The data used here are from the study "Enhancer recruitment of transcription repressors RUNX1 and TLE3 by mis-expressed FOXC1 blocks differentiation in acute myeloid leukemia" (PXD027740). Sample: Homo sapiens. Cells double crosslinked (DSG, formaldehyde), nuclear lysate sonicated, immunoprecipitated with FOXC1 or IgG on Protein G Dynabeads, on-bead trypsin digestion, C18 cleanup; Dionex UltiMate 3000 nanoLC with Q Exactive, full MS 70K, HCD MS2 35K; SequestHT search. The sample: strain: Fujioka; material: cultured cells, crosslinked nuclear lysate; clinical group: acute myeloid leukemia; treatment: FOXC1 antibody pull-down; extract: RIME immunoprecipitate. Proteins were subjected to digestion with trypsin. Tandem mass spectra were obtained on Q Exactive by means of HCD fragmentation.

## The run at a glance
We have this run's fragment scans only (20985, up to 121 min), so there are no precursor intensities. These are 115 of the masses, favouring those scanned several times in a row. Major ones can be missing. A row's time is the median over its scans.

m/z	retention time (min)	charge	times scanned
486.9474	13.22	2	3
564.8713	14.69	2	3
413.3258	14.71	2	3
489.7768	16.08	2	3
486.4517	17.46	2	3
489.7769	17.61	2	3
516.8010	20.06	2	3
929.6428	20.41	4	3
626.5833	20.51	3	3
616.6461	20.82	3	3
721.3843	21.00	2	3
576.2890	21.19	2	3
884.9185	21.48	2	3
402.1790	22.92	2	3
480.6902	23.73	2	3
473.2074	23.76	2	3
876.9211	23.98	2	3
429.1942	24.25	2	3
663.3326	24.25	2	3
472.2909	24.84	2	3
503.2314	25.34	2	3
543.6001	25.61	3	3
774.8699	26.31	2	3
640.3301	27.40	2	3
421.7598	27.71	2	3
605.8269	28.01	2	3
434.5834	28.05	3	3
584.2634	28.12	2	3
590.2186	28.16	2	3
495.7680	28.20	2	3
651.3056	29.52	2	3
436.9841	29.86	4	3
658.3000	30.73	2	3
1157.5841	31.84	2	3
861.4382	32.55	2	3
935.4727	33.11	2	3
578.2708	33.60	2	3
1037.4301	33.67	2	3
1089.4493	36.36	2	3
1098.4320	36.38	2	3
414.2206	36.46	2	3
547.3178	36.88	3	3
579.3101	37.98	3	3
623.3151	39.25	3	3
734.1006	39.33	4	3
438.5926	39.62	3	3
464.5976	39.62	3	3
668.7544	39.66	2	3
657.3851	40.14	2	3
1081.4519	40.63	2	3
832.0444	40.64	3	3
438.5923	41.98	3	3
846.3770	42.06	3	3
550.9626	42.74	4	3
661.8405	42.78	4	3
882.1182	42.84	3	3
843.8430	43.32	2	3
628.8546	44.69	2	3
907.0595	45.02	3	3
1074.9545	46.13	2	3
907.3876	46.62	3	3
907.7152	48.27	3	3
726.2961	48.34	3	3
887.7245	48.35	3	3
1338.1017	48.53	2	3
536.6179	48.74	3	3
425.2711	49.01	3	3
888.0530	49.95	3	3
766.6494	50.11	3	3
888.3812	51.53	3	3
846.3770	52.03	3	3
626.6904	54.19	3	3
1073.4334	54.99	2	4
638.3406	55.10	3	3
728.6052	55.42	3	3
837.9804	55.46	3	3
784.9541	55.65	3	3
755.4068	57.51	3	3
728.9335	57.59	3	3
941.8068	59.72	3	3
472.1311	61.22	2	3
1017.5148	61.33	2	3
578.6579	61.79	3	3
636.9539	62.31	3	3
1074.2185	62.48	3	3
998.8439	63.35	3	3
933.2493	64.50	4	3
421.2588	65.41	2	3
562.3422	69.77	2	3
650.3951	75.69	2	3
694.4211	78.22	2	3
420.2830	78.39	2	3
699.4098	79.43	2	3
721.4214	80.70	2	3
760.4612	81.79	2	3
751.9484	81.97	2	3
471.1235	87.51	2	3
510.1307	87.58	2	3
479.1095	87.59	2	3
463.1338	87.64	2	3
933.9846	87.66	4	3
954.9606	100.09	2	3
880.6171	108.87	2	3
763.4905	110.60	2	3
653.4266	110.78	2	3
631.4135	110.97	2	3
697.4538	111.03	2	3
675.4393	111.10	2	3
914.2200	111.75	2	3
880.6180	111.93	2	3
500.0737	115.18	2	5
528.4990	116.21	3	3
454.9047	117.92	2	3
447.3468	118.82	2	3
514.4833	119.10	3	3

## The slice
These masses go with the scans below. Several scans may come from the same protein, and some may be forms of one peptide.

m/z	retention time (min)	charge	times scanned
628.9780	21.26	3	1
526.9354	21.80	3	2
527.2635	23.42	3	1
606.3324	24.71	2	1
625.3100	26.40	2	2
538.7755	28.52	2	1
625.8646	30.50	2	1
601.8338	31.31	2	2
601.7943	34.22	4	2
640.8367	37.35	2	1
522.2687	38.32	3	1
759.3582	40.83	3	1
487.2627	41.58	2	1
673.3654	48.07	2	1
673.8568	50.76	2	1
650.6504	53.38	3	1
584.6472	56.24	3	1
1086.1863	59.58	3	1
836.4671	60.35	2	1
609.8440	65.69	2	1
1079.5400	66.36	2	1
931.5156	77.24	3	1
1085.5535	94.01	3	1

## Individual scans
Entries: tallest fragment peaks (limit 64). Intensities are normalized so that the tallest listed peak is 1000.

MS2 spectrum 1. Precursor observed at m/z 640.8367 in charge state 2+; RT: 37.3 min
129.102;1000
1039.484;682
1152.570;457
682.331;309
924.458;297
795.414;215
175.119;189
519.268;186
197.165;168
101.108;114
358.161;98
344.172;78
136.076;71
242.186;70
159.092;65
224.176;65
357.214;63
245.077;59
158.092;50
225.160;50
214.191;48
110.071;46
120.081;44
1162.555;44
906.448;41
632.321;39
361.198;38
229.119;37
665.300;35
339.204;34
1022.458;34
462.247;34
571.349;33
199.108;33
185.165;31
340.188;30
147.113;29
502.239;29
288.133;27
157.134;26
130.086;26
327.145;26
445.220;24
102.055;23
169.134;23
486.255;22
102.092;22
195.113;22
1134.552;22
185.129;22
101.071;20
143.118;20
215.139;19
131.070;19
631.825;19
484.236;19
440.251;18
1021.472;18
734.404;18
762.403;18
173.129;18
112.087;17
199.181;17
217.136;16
Labelled peaks:
y1 +R: 175.119
y2 +W: 361.198
y3 +T: 462.247
y4 +G: 519.268
y5 +Y: 682.331
y6 +L: 795.414
y7 +E: 924.458
y8 +D: 1039.484
y9 +L: 1152.570
b2 +KL: 242.186
b3 +D: 357.214
b4 +E: 486.255
b6 +LY: 762.403
y1-NH3: 158.092
y2-NH3: 344.172
y3-NH3: 445.220
y4-NH3: 502.239
y5-NH3: 665.300
y7-H2O: 906.448
y8-H2O: 1021.472
y8-NH3: 1022.458
y9-H2O: 1134.552
b2-H2O: 224.176
b2-NH3: 225.160
b3-H2O: 339.204
b3-NH3: 340.188
a1: 101.108
a2: 214.191
a6: 734.404
p-H2O++: 631.825
p-NH3++: 632.321
internal LD: 229.119
internal DE: 245.077
internal TW: 288.133
internal LDE: 358.161
Imm-E: 102.055
Imm-R-NH3: 112.087
Imm-Y: 136.076
Imm-W: 159.092
Likeliest peptide: KLDELYGTWR
Chance of being right: 0.99
Protein: Large ribosomal subunit protein uL4 (RPL4, P36578)

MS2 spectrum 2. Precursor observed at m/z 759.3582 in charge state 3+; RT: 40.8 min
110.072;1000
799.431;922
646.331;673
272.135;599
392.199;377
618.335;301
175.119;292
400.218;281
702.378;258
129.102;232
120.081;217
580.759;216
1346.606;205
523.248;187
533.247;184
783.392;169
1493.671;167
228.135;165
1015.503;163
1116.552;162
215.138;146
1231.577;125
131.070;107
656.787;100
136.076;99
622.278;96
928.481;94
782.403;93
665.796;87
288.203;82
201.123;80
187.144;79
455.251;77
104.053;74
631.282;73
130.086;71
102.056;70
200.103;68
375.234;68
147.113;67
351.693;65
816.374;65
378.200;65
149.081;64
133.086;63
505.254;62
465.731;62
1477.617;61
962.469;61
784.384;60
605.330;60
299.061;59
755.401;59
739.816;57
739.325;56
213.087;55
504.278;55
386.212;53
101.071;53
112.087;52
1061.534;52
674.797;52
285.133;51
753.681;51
Labelled peaks:
y1 +R: 175.119
y3 +TV: 375.234
y4 +E: 504.278
y5 +T: 605.330
y6 +P: 702.378
y6++: 351.693
y7 +P: 799.431
y7++: 400.218
y8 +E: 928.481
y9 +S: 1015.503
y10 +T: 1116.552
y11 +D: 1231.577
y12 +D: 1346.606
y13 +F: 1493.671
b5: 646.331
b6 +H: 783.392
b6++: 392.199
b7++ +F: 465.731
b8++ +D: 523.248
b9++ +D: 580.759
b10++ +T: 631.282
b11++ +S: 674.797
b12 +E: 1477.617
b12++: 739.325
y7-NH3: 782.403
b10-H2O++: 622.278
b11-H2O++: 665.796
a5: 618.335
p-NH3+++: 753.681
internal TV: 201.123
internal HF: 285.133
Imm-E: 102.056
Imm-H: 110.072
Imm-R-NH3: 112.087
Imm-F: 120.081
Likeliest peptide: NR(me)DFVHFDDTSEPPTETVR
Chance of being right: 0.40
Could also be: NRD(me)FVHFDDTSEPPTETVR (confidence 0.25); other (confidence 0.35)
The peaks do not settle the modification site.
Protein: Alpha-2-macroglobulin (A2M, Q7SIH1, Bos taurus), a common contaminant, if the peptide is right

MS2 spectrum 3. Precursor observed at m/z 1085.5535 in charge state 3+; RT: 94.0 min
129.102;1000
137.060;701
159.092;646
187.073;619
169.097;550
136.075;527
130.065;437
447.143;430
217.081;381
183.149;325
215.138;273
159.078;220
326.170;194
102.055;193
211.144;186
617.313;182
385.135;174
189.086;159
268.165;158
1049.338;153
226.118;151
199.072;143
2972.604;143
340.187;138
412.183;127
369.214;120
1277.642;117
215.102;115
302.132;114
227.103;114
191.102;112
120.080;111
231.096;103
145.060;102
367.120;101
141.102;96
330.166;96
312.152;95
Labelled peaks: no assignments
Likeliest peptide: unassigned

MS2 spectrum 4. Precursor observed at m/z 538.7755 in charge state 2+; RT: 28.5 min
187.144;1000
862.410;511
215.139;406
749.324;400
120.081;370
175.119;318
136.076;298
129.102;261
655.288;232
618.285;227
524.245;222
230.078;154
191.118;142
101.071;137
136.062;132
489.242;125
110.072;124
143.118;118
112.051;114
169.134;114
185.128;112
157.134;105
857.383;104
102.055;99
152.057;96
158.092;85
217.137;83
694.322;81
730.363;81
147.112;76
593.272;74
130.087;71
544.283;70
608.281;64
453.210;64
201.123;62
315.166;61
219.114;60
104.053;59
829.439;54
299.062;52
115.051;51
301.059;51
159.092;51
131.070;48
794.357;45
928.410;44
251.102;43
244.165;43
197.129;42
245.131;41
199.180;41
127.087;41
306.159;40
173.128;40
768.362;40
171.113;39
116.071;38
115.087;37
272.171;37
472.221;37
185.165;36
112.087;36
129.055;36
Labelled peaks:
y1 +R: 175.119
y4 +NAE: 489.242
y5 +E: 618.285
y6 +M: 749.324
y7 +L: 862.410
b2 +TL: 215.139
y1-NH3: 158.092
b2-H2O: 197.129
a2: 187.144
internal LM-CO: 217.137
internal LM: 245.131
Imm-E: 102.055
Imm-M: 104.053
Imm-R-NH3: 112.087
Likeliest peptide: TLLMENAER
Chance of being right: 0.99
Protein: Integrator complex subunit 13 (INTS13, Q9NVM9)

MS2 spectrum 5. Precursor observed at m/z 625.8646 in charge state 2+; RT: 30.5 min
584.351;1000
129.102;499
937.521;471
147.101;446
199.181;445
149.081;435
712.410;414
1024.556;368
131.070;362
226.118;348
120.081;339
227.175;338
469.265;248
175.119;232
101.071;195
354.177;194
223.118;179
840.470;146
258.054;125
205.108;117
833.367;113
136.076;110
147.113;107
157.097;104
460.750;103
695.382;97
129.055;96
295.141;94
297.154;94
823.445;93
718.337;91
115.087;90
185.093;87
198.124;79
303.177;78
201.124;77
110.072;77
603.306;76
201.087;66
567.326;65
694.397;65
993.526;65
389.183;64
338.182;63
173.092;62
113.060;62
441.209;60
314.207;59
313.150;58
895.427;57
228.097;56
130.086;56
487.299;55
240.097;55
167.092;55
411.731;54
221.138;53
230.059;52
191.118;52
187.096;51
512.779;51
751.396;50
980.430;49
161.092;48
Labelled peaks:
y1 +R: 175.119
y2 +Q: 303.177
y4 +AL: 487.299
y5 +P: 584.351
y6 +Q: 712.410
y7 +Q: 840.470
y8 +P: 937.521
y8++: 469.265
y9 +S: 1024.556
y9++: 512.779
b2 +LL: 227.175
b3 +S: 314.207
y5-NH3: 567.326
y6-NH3: 695.382
y7-NH3: 823.445
y8-NH3++: 460.750
a2: 199.181
internal SP-CO: 157.097
internal SP: 185.093
internal PQ-CO: 198.124
internal LS: 201.124
internal PQ: 226.118
internal SPQ-H2O: 295.141
internal QPA: 297.154
internal SPQ: 313.150
internal PQQ: 354.177
internal SPQQ: 441.209
Imm-Q: 101.071
Likeliest peptide: LLSPQQPALQR
Chance of being right: 0.99
Protein: Myocyte-specific enhancer factor 2D (MEF2D, Q14814)

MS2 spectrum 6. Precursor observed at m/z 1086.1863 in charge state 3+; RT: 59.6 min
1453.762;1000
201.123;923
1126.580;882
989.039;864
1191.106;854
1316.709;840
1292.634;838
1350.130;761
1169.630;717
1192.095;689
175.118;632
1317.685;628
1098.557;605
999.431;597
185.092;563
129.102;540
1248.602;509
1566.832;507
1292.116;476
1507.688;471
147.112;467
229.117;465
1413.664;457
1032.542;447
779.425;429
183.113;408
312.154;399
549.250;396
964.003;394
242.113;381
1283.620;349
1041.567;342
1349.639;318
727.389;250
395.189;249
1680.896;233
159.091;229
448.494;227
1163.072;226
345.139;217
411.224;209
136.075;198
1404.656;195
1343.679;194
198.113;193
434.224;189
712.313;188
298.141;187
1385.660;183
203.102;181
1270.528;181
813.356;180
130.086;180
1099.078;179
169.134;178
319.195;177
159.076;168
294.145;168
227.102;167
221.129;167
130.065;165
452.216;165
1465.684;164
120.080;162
Labelled peaks:
y1 +R: 175.118
y9: 1041.567
y10 +Q: 1169.630
y11 +F: 1316.709
y12 +H: 1453.762
y12++: 727.389
y13 +L: 1566.832
y17++: 989.039
y18++ +S: 1032.542
y21++ +GEM: 1191.106
y22++ +N(deam): 1248.602
y23++ +S: 1292.116
y24++ +D: 1349.639
y26++ +GA: 1413.664
b2 +EV: 229.117
y23-NH3++: 1283.620
y26-H2O++: 1404.656
b3-H2O: 312.154
a2: 201.123
internal TG: 159.076
internal SP: 185.092
internal TT: 203.102
internal TGAD: 345.139
Imm-F: 120.080
y24++ isotope: 1350.130
Likeliest peptide: EVTTGADSN(deam)GEMSPAELLHFQQQQALQVAR
Chance of being right: 0.85
Could also be: other (confidence 0.15)
Protein: Forkhead box protein P4 (FOXP4, Q8IVH2)

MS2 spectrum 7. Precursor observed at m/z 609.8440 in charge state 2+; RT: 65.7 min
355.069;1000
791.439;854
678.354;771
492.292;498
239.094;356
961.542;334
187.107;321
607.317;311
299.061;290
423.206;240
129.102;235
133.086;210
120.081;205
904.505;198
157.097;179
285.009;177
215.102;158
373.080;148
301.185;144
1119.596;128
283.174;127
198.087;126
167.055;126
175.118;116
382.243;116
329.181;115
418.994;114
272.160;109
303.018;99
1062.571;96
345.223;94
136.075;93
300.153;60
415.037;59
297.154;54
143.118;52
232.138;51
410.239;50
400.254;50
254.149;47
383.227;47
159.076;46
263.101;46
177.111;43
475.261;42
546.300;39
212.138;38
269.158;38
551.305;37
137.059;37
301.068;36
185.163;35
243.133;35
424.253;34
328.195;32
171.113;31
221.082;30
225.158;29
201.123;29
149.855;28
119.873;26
Labelled peaks:
y1 +R: 175.118
y2 +G: 232.138
y3 +L: 345.223
y4 +F: 492.292
y5 +D: 607.317
y6 +A: 678.354
y7 +L: 791.439
y9 +GL: 961.542
b2 +VG: 157.097
y3-NH3: 328.195
y4-NH3: 475.261
y11-H2O++: 551.305
b4-H2O: 297.154
b5-H2O: 410.239
a2: 129.102
internal GL-CO: 143.118
internal GT: 159.076
internal GL: 171.113
internal TGL-H2O: 254.149
internal DF: 263.101
internal TGL: 272.160
internal LAD: 300.153
internal GTGL: 329.181
Imm-F: 120.081
Likeliest peptide: VGTGLLADFLGR
Chance of being right: 0.99
Protein: Transcription factor Gibbin (AHDC1, Q5TGY3)

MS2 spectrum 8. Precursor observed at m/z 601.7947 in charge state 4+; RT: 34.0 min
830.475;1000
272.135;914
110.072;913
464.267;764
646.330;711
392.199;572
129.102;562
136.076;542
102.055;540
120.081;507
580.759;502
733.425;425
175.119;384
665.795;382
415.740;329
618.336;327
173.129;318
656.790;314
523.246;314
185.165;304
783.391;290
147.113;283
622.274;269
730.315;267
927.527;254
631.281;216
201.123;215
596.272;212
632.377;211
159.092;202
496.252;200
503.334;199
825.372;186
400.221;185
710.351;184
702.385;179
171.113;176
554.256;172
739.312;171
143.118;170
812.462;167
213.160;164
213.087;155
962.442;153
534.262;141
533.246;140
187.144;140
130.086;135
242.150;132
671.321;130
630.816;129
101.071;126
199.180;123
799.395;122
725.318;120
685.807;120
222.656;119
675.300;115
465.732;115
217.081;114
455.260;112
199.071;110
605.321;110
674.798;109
Labelled peaks:
y1 +K: 147.113
y4 +TVR: 503.334
y5 +E: 632.377
y6 +T: 733.425
y7 +P: 830.475
y7++: 415.740
y8 +P: 927.527
y8++: 464.267
b5: 646.330
b6 +H: 783.391
b6++: 392.199
b7++ +F: 465.732
b8++ +D: 523.246
b9++ +D: 580.759
b10++ +T: 631.281
b11++ +S: 674.798
b12++ +E: 739.312
y1-H2O: 129.102
y1-NH3: 130.086
y7-H2O: 812.462
y8-H2O++: 455.260
b10-H2O++: 622.274
b11-H2O++: 665.795
b12-H2O++: 730.315
a5: 618.336
internal TV-CO: 173.129
internal DT-H2O: 199.071
internal TV: 201.123
internal DT: 217.081
Imm-E: 102.055
Imm-H: 110.072
Imm-F: 120.081
b11++ isotope: 675.300
Likeliest peptide: NR(me)DFVHFDDTSEPPTETVRK
Chance of being right: 0.45
Could also be: NRD(me)FVHFDDTSEPPTETVRK (confidence 0.30); other (confidence 0.25)
The peaks do not settle the modification site.
Protein: Alpha-2-macroglobulin (A2M, Q7SIH1, Bos taurus), a common contaminant, if the peptide is right

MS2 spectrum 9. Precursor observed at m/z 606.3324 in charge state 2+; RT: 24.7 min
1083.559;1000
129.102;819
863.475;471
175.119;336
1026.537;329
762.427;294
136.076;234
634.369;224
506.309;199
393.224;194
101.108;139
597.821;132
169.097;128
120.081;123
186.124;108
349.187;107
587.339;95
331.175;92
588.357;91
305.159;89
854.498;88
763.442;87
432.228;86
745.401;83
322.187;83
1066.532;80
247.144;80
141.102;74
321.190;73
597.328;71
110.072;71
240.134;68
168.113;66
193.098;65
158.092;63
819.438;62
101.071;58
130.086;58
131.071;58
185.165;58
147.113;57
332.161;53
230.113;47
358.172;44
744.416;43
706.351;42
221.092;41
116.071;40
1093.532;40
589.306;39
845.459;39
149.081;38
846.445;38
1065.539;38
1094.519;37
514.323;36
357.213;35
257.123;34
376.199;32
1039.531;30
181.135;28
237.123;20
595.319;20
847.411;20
Labelled peaks:
y1 +R: 175.119
y2 +F: 322.187
y3 +A: 393.224
y4 +L: 506.309
y5 +Q: 634.369
y6 +Q: 762.427
y7 +T: 863.475
y8 +Y: 1026.537
y9 +G: 1083.559
b2 +KG: 186.124
b3 +Y: 349.187
b6 +TQQ: 706.351
b7 +L: 819.438
y1-NH3: 158.092
y2-NH3: 305.159
y3-NH3: 376.199
y6-NH3: 745.401
y7-H2O: 845.459
y7-NH3: 846.445
y9-H2O: 1065.539
y9-NH3: 1066.532
b2-H2O: 168.113
b2-NH3: 169.097
b3-H2O: 331.175
b3-NH3: 332.161
b4-H2O: 432.228
a1: 101.108
a3: 321.190
p-H2O++: 597.328
p-NH3++: 597.821
internal GY-CO: 193.098
internal GY: 221.092
internal TQ: 230.113
internal QQ: 257.123
internal TQQ: 358.172
Imm-Q: 101.071
Imm-F: 120.081
Imm-Y: 136.076
Likeliest peptide: KGYTQQLAFR
Chance of being right: 0.99
Protein: Complement C3 (C3, Q2UVX4, Bos taurus), a common contaminant

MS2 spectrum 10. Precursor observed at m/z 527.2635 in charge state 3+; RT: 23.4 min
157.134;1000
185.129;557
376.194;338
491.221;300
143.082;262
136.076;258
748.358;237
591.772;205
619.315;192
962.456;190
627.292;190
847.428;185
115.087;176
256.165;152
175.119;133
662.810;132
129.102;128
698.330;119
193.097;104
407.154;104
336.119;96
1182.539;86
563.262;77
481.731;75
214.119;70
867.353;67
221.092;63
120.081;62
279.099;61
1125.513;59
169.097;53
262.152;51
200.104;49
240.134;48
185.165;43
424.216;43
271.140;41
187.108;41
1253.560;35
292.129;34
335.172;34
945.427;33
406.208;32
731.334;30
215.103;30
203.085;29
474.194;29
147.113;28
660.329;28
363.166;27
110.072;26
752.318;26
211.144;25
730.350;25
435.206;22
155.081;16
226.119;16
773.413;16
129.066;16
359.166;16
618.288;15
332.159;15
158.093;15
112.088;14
Labelled peaks:
y1 +R: 175.119
y2 +S: 262.152
y3 +N: 376.194
y4 +N(deam): 491.221
y5 +K: 619.315
y6 +E: 748.358
y7 +V: 847.428
y7++: 424.216
y8 +D: 962.456
y8++: 481.731
y9 +Y: 1125.513
y9++: 563.262
y10 +G: 1182.539
y10++: 591.772
y11++ +A: 627.292
y12++ +A: 662.810
y13++ +A: 698.330
b2 +AL: 185.129
b3 +A: 256.165
y1-NH3: 158.093
y3-NH3: 359.166
y4-NH3: 474.194
y6-H2O: 730.350
y6-NH3: 731.334
y8-NH3: 945.427
y11-H2O++: 618.288
a2: 157.134
internal AA-CO: 115.087
internal AG: 129.066
internal AA: 143.082
internal DV-CO: 187.108
internal GY-CO: 193.097
internal AAG: 200.104
internal AAA: 214.119
internal DV: 215.103
internal GY: 221.092
internal AAAG: 271.140
internal YD: 279.099
internal AGY: 292.129
internal GYD: 336.119
internal AAGY: 363.166
internal AGYD: 407.154
Imm-R-NH3: 112.088
Imm-Y: 136.076
Likeliest peptide: ALAAAGYDVEKN(deam)NSR
Chance of being right: 0.98
Protein: Histone H1.4 (H1-4, P10412) (or a close relative)

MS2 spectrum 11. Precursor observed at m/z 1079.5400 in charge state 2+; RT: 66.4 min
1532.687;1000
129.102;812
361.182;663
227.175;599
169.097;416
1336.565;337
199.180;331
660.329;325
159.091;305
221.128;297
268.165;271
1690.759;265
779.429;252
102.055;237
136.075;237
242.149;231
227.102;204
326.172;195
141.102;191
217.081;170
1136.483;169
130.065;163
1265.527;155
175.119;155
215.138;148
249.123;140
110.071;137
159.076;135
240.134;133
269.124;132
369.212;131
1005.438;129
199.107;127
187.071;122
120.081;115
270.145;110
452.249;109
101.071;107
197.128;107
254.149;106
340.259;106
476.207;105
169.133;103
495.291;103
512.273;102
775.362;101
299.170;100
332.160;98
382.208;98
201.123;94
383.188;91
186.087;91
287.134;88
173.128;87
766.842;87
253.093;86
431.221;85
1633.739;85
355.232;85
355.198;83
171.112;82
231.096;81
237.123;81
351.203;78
Labelled peaks:
y1 +R: 175.119
y3 +GE: 361.182
y4 +D: 476.207
y6 +AI: 660.329
y7 +D: 775.362
y9 +TE: 1005.438
y10 +M: 1136.483
y11 +Q(deam): 1265.527
y12 +A: 1336.565
y14 +PV: 1532.687
y14++: 766.842
y15 +T: 1633.739
y16 +G: 1690.759
b2 +IL: 227.175
b3 +L: 340.259
y2-NH3: 287.134
a2: 199.180
internal PVA: 268.165
internal LQG: 299.170
internal GTPV: 355.198
internal LLQ: 355.232
internal TPVA: 369.212
Imm-Q: 101.071
Imm-E: 102.055
Likeliest peptide: ILLQGTPVAQ(deam)MTEDAIDGER
Chance of being right: 0.99
Protein: Complement C3 (C3, Q2UVX4, Bos taurus), a common contaminant

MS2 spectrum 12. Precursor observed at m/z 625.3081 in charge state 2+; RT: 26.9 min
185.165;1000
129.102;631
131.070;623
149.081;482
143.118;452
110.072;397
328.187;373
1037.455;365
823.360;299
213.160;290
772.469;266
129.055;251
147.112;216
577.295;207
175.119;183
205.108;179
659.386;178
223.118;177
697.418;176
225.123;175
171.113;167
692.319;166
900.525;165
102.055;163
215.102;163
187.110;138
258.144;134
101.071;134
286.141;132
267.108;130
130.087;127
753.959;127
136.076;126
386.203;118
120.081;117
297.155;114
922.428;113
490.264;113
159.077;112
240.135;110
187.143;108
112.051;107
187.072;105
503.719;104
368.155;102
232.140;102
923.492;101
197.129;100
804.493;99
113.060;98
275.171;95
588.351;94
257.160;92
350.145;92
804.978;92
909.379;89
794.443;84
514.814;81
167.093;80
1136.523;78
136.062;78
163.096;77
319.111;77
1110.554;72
Labelled peaks:
y1 +K: 147.112
y2 +Q: 275.171
y4 +SQ: 490.264
y5 +S: 577.295
y6 +D: 692.319
y7 +M: 823.360
y8 +V: 922.428
y9 +D: 1037.455
y10 +V: 1136.523
b2 +IV: 213.160
b3 +D: 328.187
y1-H2O: 129.102
y1-NH3: 130.087
y2-H2O: 257.160
y2-NH3: 258.144
y3-NH3: 386.203
a2: 185.165
Imm-Q: 101.071
Likeliest peptide: IVDVMDSSQQK
Chance of being right: 0.99
Protein: WD repeat and HMG-box DNA-binding protein 1 (WDHD1, O75717)

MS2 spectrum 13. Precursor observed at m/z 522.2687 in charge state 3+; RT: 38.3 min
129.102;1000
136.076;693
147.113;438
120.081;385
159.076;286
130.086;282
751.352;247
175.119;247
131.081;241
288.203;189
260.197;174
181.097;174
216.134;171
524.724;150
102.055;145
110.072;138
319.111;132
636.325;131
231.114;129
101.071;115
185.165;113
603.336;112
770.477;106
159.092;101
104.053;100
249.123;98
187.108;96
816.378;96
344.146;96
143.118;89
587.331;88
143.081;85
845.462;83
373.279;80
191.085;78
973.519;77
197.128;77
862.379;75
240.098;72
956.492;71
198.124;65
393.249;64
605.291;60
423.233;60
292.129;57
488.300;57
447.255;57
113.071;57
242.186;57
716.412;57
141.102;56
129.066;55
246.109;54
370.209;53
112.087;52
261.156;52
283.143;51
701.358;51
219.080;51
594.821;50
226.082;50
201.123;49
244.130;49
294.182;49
Labelled peaks:
y1 +K: 147.113
y2 +L: 260.197
y3 +I: 373.279
y5 +DD: 603.336
y6 +L: 716.412
y7 +E: 845.462
y7++: 423.233
y8 +Q: 973.519
y10++ +SK: 594.821
b2 +TG: 159.076
b3 +S: 246.109
y1-H2O: 129.102
y1-NH3: 130.086
y2-H2O: 242.186
y8-NH3: 956.492
a2: 131.081
internal LDD: 344.146
Imm-Q: 101.071
Imm-E: 102.055
Imm-M: 104.053
Likeliest peptide: TGSMSKQELDDILK
Chance of being right: 0.99
Protein: Chromodomain-helicase-DNA-binding protein 4 (CHD4, Q14839)

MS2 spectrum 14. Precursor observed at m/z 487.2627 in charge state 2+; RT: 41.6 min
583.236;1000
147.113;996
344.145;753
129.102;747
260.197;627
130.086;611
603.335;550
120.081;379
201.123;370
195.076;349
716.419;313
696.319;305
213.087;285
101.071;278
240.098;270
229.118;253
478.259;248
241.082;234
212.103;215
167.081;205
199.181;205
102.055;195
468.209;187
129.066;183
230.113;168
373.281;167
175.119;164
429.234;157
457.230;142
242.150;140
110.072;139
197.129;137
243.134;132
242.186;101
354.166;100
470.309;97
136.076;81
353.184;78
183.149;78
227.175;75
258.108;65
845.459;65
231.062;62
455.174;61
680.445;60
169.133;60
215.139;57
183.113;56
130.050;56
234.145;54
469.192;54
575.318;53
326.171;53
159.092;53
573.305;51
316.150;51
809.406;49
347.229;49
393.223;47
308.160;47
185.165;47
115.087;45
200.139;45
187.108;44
Compared with scan 13, this peptide measures about 591.27 Da lighter. Shared peaks include that scan's y1, y2, y3, y5, y6 and y7.
Labelled peaks:
y1 +K: 147.113
y2 +L: 260.197
y3 +I: 373.281
y5 +DD: 603.335
y6 +L: 716.419
y7 +E: 845.459
b2 +QE: 258.108
y1-H2O: 129.102
y1-NH3: 130.086
y2-H2O: 242.186
b2-H2O: 240.098
b2-NH3: 241.082
b3-H2O: 353.184
b3-NH3: 354.166
b4-H2O: 468.209
b4-NH3: 469.192
b5-H2O: 583.236
b6-H2O: 696.319
b7-H2O: 809.406
a1: 101.071
a2: 230.113
p-H2O++: 478.259
internal IL-CO: 199.181
internal LD-CO: 201.123
internal EL-CO: 215.139
internal IL: 227.175
internal LD: 229.118
internal DD: 231.062
internal EL: 243.134
internal LDD: 344.145
internal LDDI: 457.230
Imm-E: 102.055
Likeliest peptide: QELDDILK
Chance of being right: 0.99
Protein: Chromodomain-helicase-DNA-binding protein 4 (CHD4, Q14839) (or a close relative)

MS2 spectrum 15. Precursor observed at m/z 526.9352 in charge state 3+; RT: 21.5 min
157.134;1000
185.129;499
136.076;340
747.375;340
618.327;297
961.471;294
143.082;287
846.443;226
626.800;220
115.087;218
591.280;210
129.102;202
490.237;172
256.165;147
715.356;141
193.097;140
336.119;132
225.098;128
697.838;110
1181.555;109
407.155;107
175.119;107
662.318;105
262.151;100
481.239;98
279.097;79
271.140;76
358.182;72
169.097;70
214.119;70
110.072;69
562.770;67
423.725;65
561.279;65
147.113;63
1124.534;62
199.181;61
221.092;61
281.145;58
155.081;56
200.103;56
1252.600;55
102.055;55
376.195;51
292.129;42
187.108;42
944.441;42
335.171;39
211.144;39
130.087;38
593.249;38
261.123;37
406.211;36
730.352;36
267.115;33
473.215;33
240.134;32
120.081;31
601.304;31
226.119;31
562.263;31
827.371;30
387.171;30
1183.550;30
Compared with scan 10, this peptide measures about 0.98 Da lighter. Recurring here: scan 10's b2, b3, y1, y2 and y3. Moved by the same mass, divided by the ion's charge: scan 10's y4 to 490.237, y6 to 747.375, y7 to 846.443, y7++ to 423.725, y8++ to 481.239.
Labelled peaks:
y1 +R: 175.119
y2 +S: 262.151
y3 +N: 376.195
y4 +N: 490.237
y6 +EK: 747.375
y7 +V: 846.443
y7++: 423.725
y8++ +D: 481.239
y9 +Y: 1124.534
y9++: 562.770
y10 +G: 1181.555
y10++: 591.280
y11 +A: 1252.600
y11++: 626.800
y12++ +A: 662.318
y13++ +A: 697.838
b2 +AL: 185.129
b3 +A: 256.165
b7: 618.327
b10 +DVE: 961.471
y3-H2O: 358.182
y4-NH3: 473.215
y5-NH3: 601.304
y6-NH3: 730.352
y8-NH3: 944.441
a2: 157.134
internal AA-CO: 115.087
internal AA: 143.082
internal GY-CO: 193.097
internal AAG: 200.103
internal AAA: 214.119
internal GY: 221.092
internal AAAG: 271.140
internal YD: 279.097
internal AGY: 292.129
internal GYD: 336.119
internal AGYD: 407.155
Imm-E: 102.055
Imm-Y: 136.076
Likeliest peptide: ALAAAGYDVEKNNSR
Chance of being right: 0.99
Protein: Histone H1.4 (H1-4, P10412) (or a close relative)

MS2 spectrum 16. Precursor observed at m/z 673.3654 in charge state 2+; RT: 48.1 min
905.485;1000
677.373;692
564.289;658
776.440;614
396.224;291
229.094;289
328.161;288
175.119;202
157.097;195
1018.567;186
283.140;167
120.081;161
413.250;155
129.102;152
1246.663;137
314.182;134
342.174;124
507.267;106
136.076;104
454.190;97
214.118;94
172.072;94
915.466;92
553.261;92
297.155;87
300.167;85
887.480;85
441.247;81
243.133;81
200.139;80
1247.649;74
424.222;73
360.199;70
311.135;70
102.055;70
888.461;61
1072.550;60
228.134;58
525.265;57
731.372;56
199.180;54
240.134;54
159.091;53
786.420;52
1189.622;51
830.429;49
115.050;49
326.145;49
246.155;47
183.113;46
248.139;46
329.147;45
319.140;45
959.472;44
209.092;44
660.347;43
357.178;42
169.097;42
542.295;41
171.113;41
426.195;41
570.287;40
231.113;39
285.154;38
Labelled peaks:
y1 +R: 175.119
y2 +A: 246.155
y3 +N: 360.199
y4 +F: 507.267
y5 +G: 564.289
y6 +L: 677.373
y7 +V: 776.440
y8 +E: 905.485
y9 +I: 1018.567
y11 +GN: 1189.622
y12 +G: 1246.663
b2 +VG: 157.097
b3 +G: 214.118
b4 +N: 328.161
b5 +I: 441.247
b6 +E: 570.287
y6-NH3: 660.347
y8-H2O: 887.480
y8-NH3: 888.461
b4-NH3: 311.135
b5-NH3: 424.222
b6-NH3: 553.261
a2: 129.102
a4: 300.167
a5: 413.250
a6: 542.295
internal GG: 115.050
internal LG: 171.113
internal GN: 172.072
internal NI-CO: 200.139
internal NI: 228.134
internal GGN: 229.094
internal IE: 243.133
internal GNI: 285.154
internal GFN: 319.140
internal GGNI: 342.174
internal NIE: 357.178
Imm-E: 102.055
Imm-F: 120.081
Likeliest peptide: VGGNIEVLGFNAR
Chance of being right: 0.99
Protein: Chromodomain-helicase-DNA-binding protein 4 (CHD4, Q14839) (or a close relative)

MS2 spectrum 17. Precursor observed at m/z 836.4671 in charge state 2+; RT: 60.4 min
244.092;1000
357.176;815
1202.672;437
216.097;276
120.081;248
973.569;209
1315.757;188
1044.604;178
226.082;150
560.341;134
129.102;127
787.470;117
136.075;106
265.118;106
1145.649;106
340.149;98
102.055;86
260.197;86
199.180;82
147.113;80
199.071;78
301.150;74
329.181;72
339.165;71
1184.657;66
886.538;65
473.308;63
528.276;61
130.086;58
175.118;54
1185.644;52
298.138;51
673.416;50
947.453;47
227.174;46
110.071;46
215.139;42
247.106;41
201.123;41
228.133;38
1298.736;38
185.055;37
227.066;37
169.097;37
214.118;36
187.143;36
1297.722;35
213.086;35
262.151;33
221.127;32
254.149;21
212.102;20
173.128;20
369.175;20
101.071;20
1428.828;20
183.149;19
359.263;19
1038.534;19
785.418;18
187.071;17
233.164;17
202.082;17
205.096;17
Labelled peaks:
y1 +K: 147.113
y2 +L: 260.197
y3 +V: 359.263
y4 +N: 473.308
y5 +S: 560.341
y6 +L: 673.416
y7 +N: 787.470
y8 +V: 886.538
y9 +S: 973.569
y10 +A: 1044.604
y11 +T: 1145.649
y12 +G: 1202.672
y13 +L: 1315.757
y14 +L: 1428.828
b2 +NE: 244.092
b3 +L: 357.176
y1-H2O: 129.102
y1-NH3: 130.086
y12-H2O: 1184.657
y12-NH3: 1185.644
y13-NH3: 1298.736
b2-H2O: 226.082
b2-NH3: 227.066
b3-H2O: 339.165
b3-NH3: 340.149
a2: 216.097
a3: 329.181
internal LS-CO: 173.128
internal LL-CO: 199.180
internal LS: 201.123
internal SN: 202.082
internal VN: 214.118
internal LL: 227.174
internal NL: 228.133
internal SVN: 301.150
Imm-E: 102.055
Likeliest peptide: NELLGTASVNLSNVLK
Chance of being right: 0.99
Protein: NEDD4-like E3 ubiquitin-protein ligase WWP2 (WWP2, O00308)

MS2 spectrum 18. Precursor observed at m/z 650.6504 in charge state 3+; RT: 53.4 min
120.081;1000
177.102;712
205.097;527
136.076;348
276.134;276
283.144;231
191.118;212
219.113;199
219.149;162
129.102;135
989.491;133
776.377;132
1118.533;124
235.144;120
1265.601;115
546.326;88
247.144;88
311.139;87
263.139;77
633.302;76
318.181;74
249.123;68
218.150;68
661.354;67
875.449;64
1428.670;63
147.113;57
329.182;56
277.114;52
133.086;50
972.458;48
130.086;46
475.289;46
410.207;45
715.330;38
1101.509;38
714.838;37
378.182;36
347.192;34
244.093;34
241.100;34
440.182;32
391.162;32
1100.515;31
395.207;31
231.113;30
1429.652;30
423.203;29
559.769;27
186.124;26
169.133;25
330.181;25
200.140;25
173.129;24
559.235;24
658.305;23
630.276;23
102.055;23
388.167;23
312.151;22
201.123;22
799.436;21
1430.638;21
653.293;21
Labelled peaks:
y1 +K: 147.113
y2 +A: 218.150
y3 +E: 347.192
y4 +K: 475.289
y5 +A: 546.326
y6 +D: 661.354
y7 +D: 776.377
y8 +V: 875.449
y9 +N: 989.491
y10 +E: 1118.533
y10++: 559.769
y11 +F: 1265.601
y11++: 633.302
y12 +Y: 1428.670
y12++: 714.838
b2 +GF: 205.097
b3 +A: 276.134
b4 +F: 423.203
y1-H2O: 129.102
y1-NH3: 130.086
y2-H2O: 200.140
y2-NH3: 201.123
y3-H2O: 329.182
y9-NH3: 972.458
y10-H2O: 1100.515
y10-NH3: 1101.509
a2: 177.102
a4: 395.207
internal FA-CO: 191.118
internal FA: 219.113
internal FV-CO: 219.149
internal VY-CO: 235.144
internal EN: 244.093
internal FV: 247.144
internal VY: 263.139
internal YF-CO: 283.144
internal YF: 311.139
internal AFV: 318.181
internal FEN: 391.162
internal FVY: 410.207
internal YFE: 440.182
Imm-E: 102.055
Imm-F: 120.081
Imm-Y: 136.076
Likeliest peptide: GFAFVYFENVDDAKEAK
Chance of being right: 0.99
Protein: Transformer-2 protein homolog beta (TRA2B, P62995)

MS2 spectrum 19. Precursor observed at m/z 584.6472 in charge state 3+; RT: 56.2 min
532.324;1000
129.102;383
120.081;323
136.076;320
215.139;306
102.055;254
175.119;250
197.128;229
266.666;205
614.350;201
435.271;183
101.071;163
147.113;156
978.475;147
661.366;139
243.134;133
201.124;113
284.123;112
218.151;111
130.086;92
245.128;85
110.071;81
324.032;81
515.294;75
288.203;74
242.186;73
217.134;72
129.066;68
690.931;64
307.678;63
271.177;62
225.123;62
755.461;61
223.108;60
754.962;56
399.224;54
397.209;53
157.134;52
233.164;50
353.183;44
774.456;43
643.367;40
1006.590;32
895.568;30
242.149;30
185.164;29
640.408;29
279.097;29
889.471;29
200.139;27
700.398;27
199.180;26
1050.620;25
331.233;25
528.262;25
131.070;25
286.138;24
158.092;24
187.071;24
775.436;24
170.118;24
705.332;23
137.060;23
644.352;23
Labelled peaks:
y1 +R: 175.119
y2 +L: 288.203
y3 +F: 435.271
y4 +P: 532.324
y4++: 266.666
y5 +E: 661.366
y6 +L: 774.456
y7 +D: 889.471
b2 +LK: 242.186
b8: 978.475
y1-NH3: 158.092
y2-NH3: 271.177
y4-NH3: 515.294
internal LE-CO: 215.139
internal PF-CO: 217.134
internal LE-H2O: 225.123
internal LE: 243.134
internal PF: 245.128
internal YD: 279.097
Imm-E: 102.055
Imm-F: 120.081
Imm-Y: 136.076
Likeliest peptide: LKLEESYDLEPFLR
Chance of being right: 0.98
Protein: Serpin B8 (SERPINB8, P50452)

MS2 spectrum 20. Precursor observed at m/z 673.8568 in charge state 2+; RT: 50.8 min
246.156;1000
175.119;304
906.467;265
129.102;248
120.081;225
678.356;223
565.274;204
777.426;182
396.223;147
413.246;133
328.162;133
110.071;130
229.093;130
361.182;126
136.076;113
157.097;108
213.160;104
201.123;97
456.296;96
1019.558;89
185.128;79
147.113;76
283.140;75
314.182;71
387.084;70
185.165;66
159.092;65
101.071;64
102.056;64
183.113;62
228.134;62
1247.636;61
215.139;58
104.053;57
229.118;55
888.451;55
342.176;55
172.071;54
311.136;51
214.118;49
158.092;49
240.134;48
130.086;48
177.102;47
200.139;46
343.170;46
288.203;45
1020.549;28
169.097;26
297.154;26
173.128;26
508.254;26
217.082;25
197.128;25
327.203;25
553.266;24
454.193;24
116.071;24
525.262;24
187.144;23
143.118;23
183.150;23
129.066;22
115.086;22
Against scan 16, this peptide measures about 0.98 Da heavier. The peaks in common include that scan's b2, b3, b4, y1 and y2. Moved by the same mass: that scan's y3 to 361.182, y4 to 508.254, y5 to 565.274, y6 to 678.356, y7 to 777.426.
Labelled peaks:
y1 +R: 175.119
y2 +A: 246.156
y3 +N(deam): 361.182
y4 +F: 508.254
y5 +G: 565.274
y6 +L: 678.356
y7 +V: 777.426
y8 +E: 906.467
y9 +I: 1019.558
y12 +GGN: 1247.636
b2 +VG: 157.097
b3 +G: 214.118
b4 +N: 328.162
y1-NH3: 158.092
y3-H2O: 343.170
y8-H2O: 888.451
b4-NH3: 311.136
b6-NH3: 553.266
a2: 129.102
internal GN: 172.071
internal VL-CO: 185.165
internal NI-CO: 200.139
internal EV-CO: 201.123
internal VL: 213.160
internal NI: 228.134
internal GGN: 229.093
internal EV: 229.118
internal GGNI: 342.176
Imm-E: 102.056
Imm-F: 120.081
Likeliest peptide: VGGNIEVLGFN(deam)AR
Chance of being right: 0.99
Protein: Chromodomain-helicase-DNA-binding protein 4 (CHD4, Q14839) (or a close relative)

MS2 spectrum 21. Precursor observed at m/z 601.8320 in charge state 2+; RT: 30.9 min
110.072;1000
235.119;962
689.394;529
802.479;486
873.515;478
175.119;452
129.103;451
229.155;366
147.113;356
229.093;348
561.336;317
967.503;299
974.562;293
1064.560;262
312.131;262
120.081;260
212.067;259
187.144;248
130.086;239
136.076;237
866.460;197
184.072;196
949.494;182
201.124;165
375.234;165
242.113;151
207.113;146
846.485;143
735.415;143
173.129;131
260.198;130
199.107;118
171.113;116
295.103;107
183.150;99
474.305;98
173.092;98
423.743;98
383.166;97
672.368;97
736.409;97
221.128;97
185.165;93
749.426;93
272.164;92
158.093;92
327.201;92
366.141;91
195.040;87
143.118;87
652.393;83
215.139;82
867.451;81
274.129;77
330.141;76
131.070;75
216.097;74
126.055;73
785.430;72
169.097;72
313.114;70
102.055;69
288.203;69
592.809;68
Labelled peaks:
y1 +R: 175.119
y2 +L: 288.203
y3 +S: 375.234
y4 +V: 474.305
y5 +S: 561.336
y6 +Q: 689.394
y7 +L: 802.479
y8 +A: 873.515
y9 +T: 974.562
b2 +NN: 229.093
b3 +T: 330.141
y1-NH3: 158.093
y5-H2O++: 272.164
y6-NH3: 672.368
b2-NH3: 212.067
b3-H2O: 312.131
b3-NH3: 313.114
b4-H2O: 383.166
Likeliest peptide: NNTALQSVSLR
Chance of being right: 0.99
Protein: Rho guanine nucleotide exchange factor 2 (ARHGEF2, Q92974)

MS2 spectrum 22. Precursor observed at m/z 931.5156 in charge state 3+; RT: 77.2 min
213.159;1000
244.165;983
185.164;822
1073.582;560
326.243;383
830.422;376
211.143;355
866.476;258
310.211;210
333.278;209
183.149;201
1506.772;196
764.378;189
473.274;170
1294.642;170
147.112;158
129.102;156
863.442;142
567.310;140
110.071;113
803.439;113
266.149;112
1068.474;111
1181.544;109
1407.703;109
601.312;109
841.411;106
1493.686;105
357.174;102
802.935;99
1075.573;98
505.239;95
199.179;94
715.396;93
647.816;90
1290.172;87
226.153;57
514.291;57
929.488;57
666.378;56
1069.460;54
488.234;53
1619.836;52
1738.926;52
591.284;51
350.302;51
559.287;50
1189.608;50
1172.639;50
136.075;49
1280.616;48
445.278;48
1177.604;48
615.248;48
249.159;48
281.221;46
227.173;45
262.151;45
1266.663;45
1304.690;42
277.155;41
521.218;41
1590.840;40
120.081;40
Labelled peaks:
y1 +K: 147.112
y2 +P: 244.165
y5 +VED(me): 601.312
y6 +Y: 764.378
y7 +V: 863.442
y9 +PL: 1073.582
y10 +V: 1172.639
y20++: 1177.604
b2 +IV: 213.159
b3 +L: 326.243
y1-H2O: 129.102
y2-H2O: 226.153
b22-NH3++: 1266.663
a2: 185.164
internal PL-CO: 183.149
internal LL-CO: 199.179
internal PL: 211.143
internal LL: 227.173
internal LVP: 310.211
internal LNE: 357.174
internal PLVY: 473.274
internal YVED(me): 521.218
internal PLNEL: 567.310
internal PLNELV: 666.378
Imm-H: 110.071
Imm-F: 120.081
Imm-Y: 136.075
Likeliest peptide: IVLLDESFHPLNELVPLVYVED(me)PK
Chance of being right: 0.20
Could also be: IVLLDESFHPLNELVPLVYVE(me)DPK (confidence 0.10); other (confidence 0.70)
The peaks do not settle the modification site.
Protein: Alpha-2-macroglobulin (A2M, Q7SIH1, Bos taurus), a common contaminant, if the peptide is right

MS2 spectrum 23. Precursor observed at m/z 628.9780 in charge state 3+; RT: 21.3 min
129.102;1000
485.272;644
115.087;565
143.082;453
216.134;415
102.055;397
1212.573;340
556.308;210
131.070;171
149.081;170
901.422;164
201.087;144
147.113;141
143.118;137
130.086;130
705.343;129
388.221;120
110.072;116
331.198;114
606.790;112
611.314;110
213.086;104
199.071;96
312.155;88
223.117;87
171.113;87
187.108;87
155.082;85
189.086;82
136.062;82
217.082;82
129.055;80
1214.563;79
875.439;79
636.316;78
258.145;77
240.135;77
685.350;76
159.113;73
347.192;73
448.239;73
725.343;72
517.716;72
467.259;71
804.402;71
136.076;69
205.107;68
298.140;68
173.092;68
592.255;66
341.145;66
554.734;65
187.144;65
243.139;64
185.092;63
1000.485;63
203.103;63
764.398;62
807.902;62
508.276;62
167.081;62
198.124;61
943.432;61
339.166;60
Labelled peaks:
y1 +K: 147.113
y3 +PS: 331.198
y4 +G: 388.221
y5 +P: 485.272
y5++: 243.139
y6 +A: 556.308
y7 +E: 685.350
y9 +SE: 901.422
y10 +V: 1000.485
y12 +PD: 1212.573
y12++: 606.790
b2 +AA: 143.082
y1-H2O: 129.102
y1-NH3: 130.086
y2-H2O: 216.134
y5-H2O: 467.259
y14-H2O++: 705.343
b4-H2O: 341.145
a2: 115.087
internal PG: 155.082
internal SV-CO: 159.113
internal PS-H2O: 167.081
internal AE-CO: 173.092
internal PS: 185.092
internal SV: 187.108
internal ES-CO: 189.086
internal ES-H2O: 199.071
internal AE: 201.087
internal PD: 213.086
internal ES: 217.082
internal EAP: 298.140
internal PDV: 312.155
internal PGPS: 339.166
Imm-E: 102.055
Likeliest peptide: AAESVSKPDVSEEAPGPSK
Chance of being right: 0.99
Protein: Replication termination factor 2 (RTF2, Q9BY42)

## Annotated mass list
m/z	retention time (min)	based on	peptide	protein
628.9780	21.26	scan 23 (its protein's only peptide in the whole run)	AAESVSKPDVSEEAPGPSK	RTF2 (rests on one peptide)
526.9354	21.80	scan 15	ALAAAGYDVEKNNSR	H1-4 (or a close relative)
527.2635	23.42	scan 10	ALAAAGYDVEKN(deam)NSR	H1-4 (or a close relative)
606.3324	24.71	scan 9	KGYTQQLAFR	C3 of Bos taurus, a contaminant
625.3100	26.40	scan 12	IVDVMDSSQQK	WDHD1
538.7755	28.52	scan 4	TLLMENAER	INTS13
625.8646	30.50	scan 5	LLSPQQPALQR	MEF2D
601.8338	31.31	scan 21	NNTALQSVSLR	ARHGEF2
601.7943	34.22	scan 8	NR(me)DFVHFDDTSEPPTETVRK (only a guess)	A2M of Bos taurus, a contaminant, if the peptide is right
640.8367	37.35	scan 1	KLDELYGTWR	RPL4
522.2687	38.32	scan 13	TGSMSKQELDDILK	CHD4
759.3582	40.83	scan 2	NR(me)DFVHFDDTSEPPTETVR (only a guess)	A2M of Bos taurus, a contaminant, if the peptide is right
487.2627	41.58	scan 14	QELDDILK	CHD4 (or a close relative)
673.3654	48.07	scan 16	VGGNIEVLGFNAR	CHD4 (or a close relative)
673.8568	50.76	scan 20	VGGNIEVLGFN(deam)AR	CHD4 (or a close relative)
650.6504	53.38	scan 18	GFAFVYFENVDDAKEAK	TRA2B
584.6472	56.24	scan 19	LKLEESYDLEPFLR	SERPINB8
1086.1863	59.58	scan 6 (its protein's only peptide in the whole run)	EVTTGADSN(deam)GEMSPAELLHFQQQQALQVAR	FOXP4 (rests on one peptide)
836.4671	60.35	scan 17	NELLGTASVNLSNVLK	WWP2
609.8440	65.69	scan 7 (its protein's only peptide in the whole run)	VGTGLLADFLGR	AHDC1 (rests on one peptide)
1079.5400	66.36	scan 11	ILLQGTPVAQ(deam)MTEDAIDGER	C3 of Bos taurus, a contaminant
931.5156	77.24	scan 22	IVLLDESFHPLNELVPLVYVED(me)PK (only a guess)	A2M of Bos taurus, a contaminant, if the peptide is right
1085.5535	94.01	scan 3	unassigned	-

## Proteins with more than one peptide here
- Scans 9 and 11: 2 peptides of Complement C3 (C3, Q2UVX4, Bos taurus), a common contaminant. These scans cover residues 979-998 and 1050-1059 of its 1661 residues.
- Scans 13, 14, 16 and 20: 3 peptides of Chromodomain-helicase-DNA-binding protein 4 (CHD4, Q14839). These scans cover residues 1207-1220 and 1407-1419 of its 1912 residues. 2 of the peptides could also come from a close relative.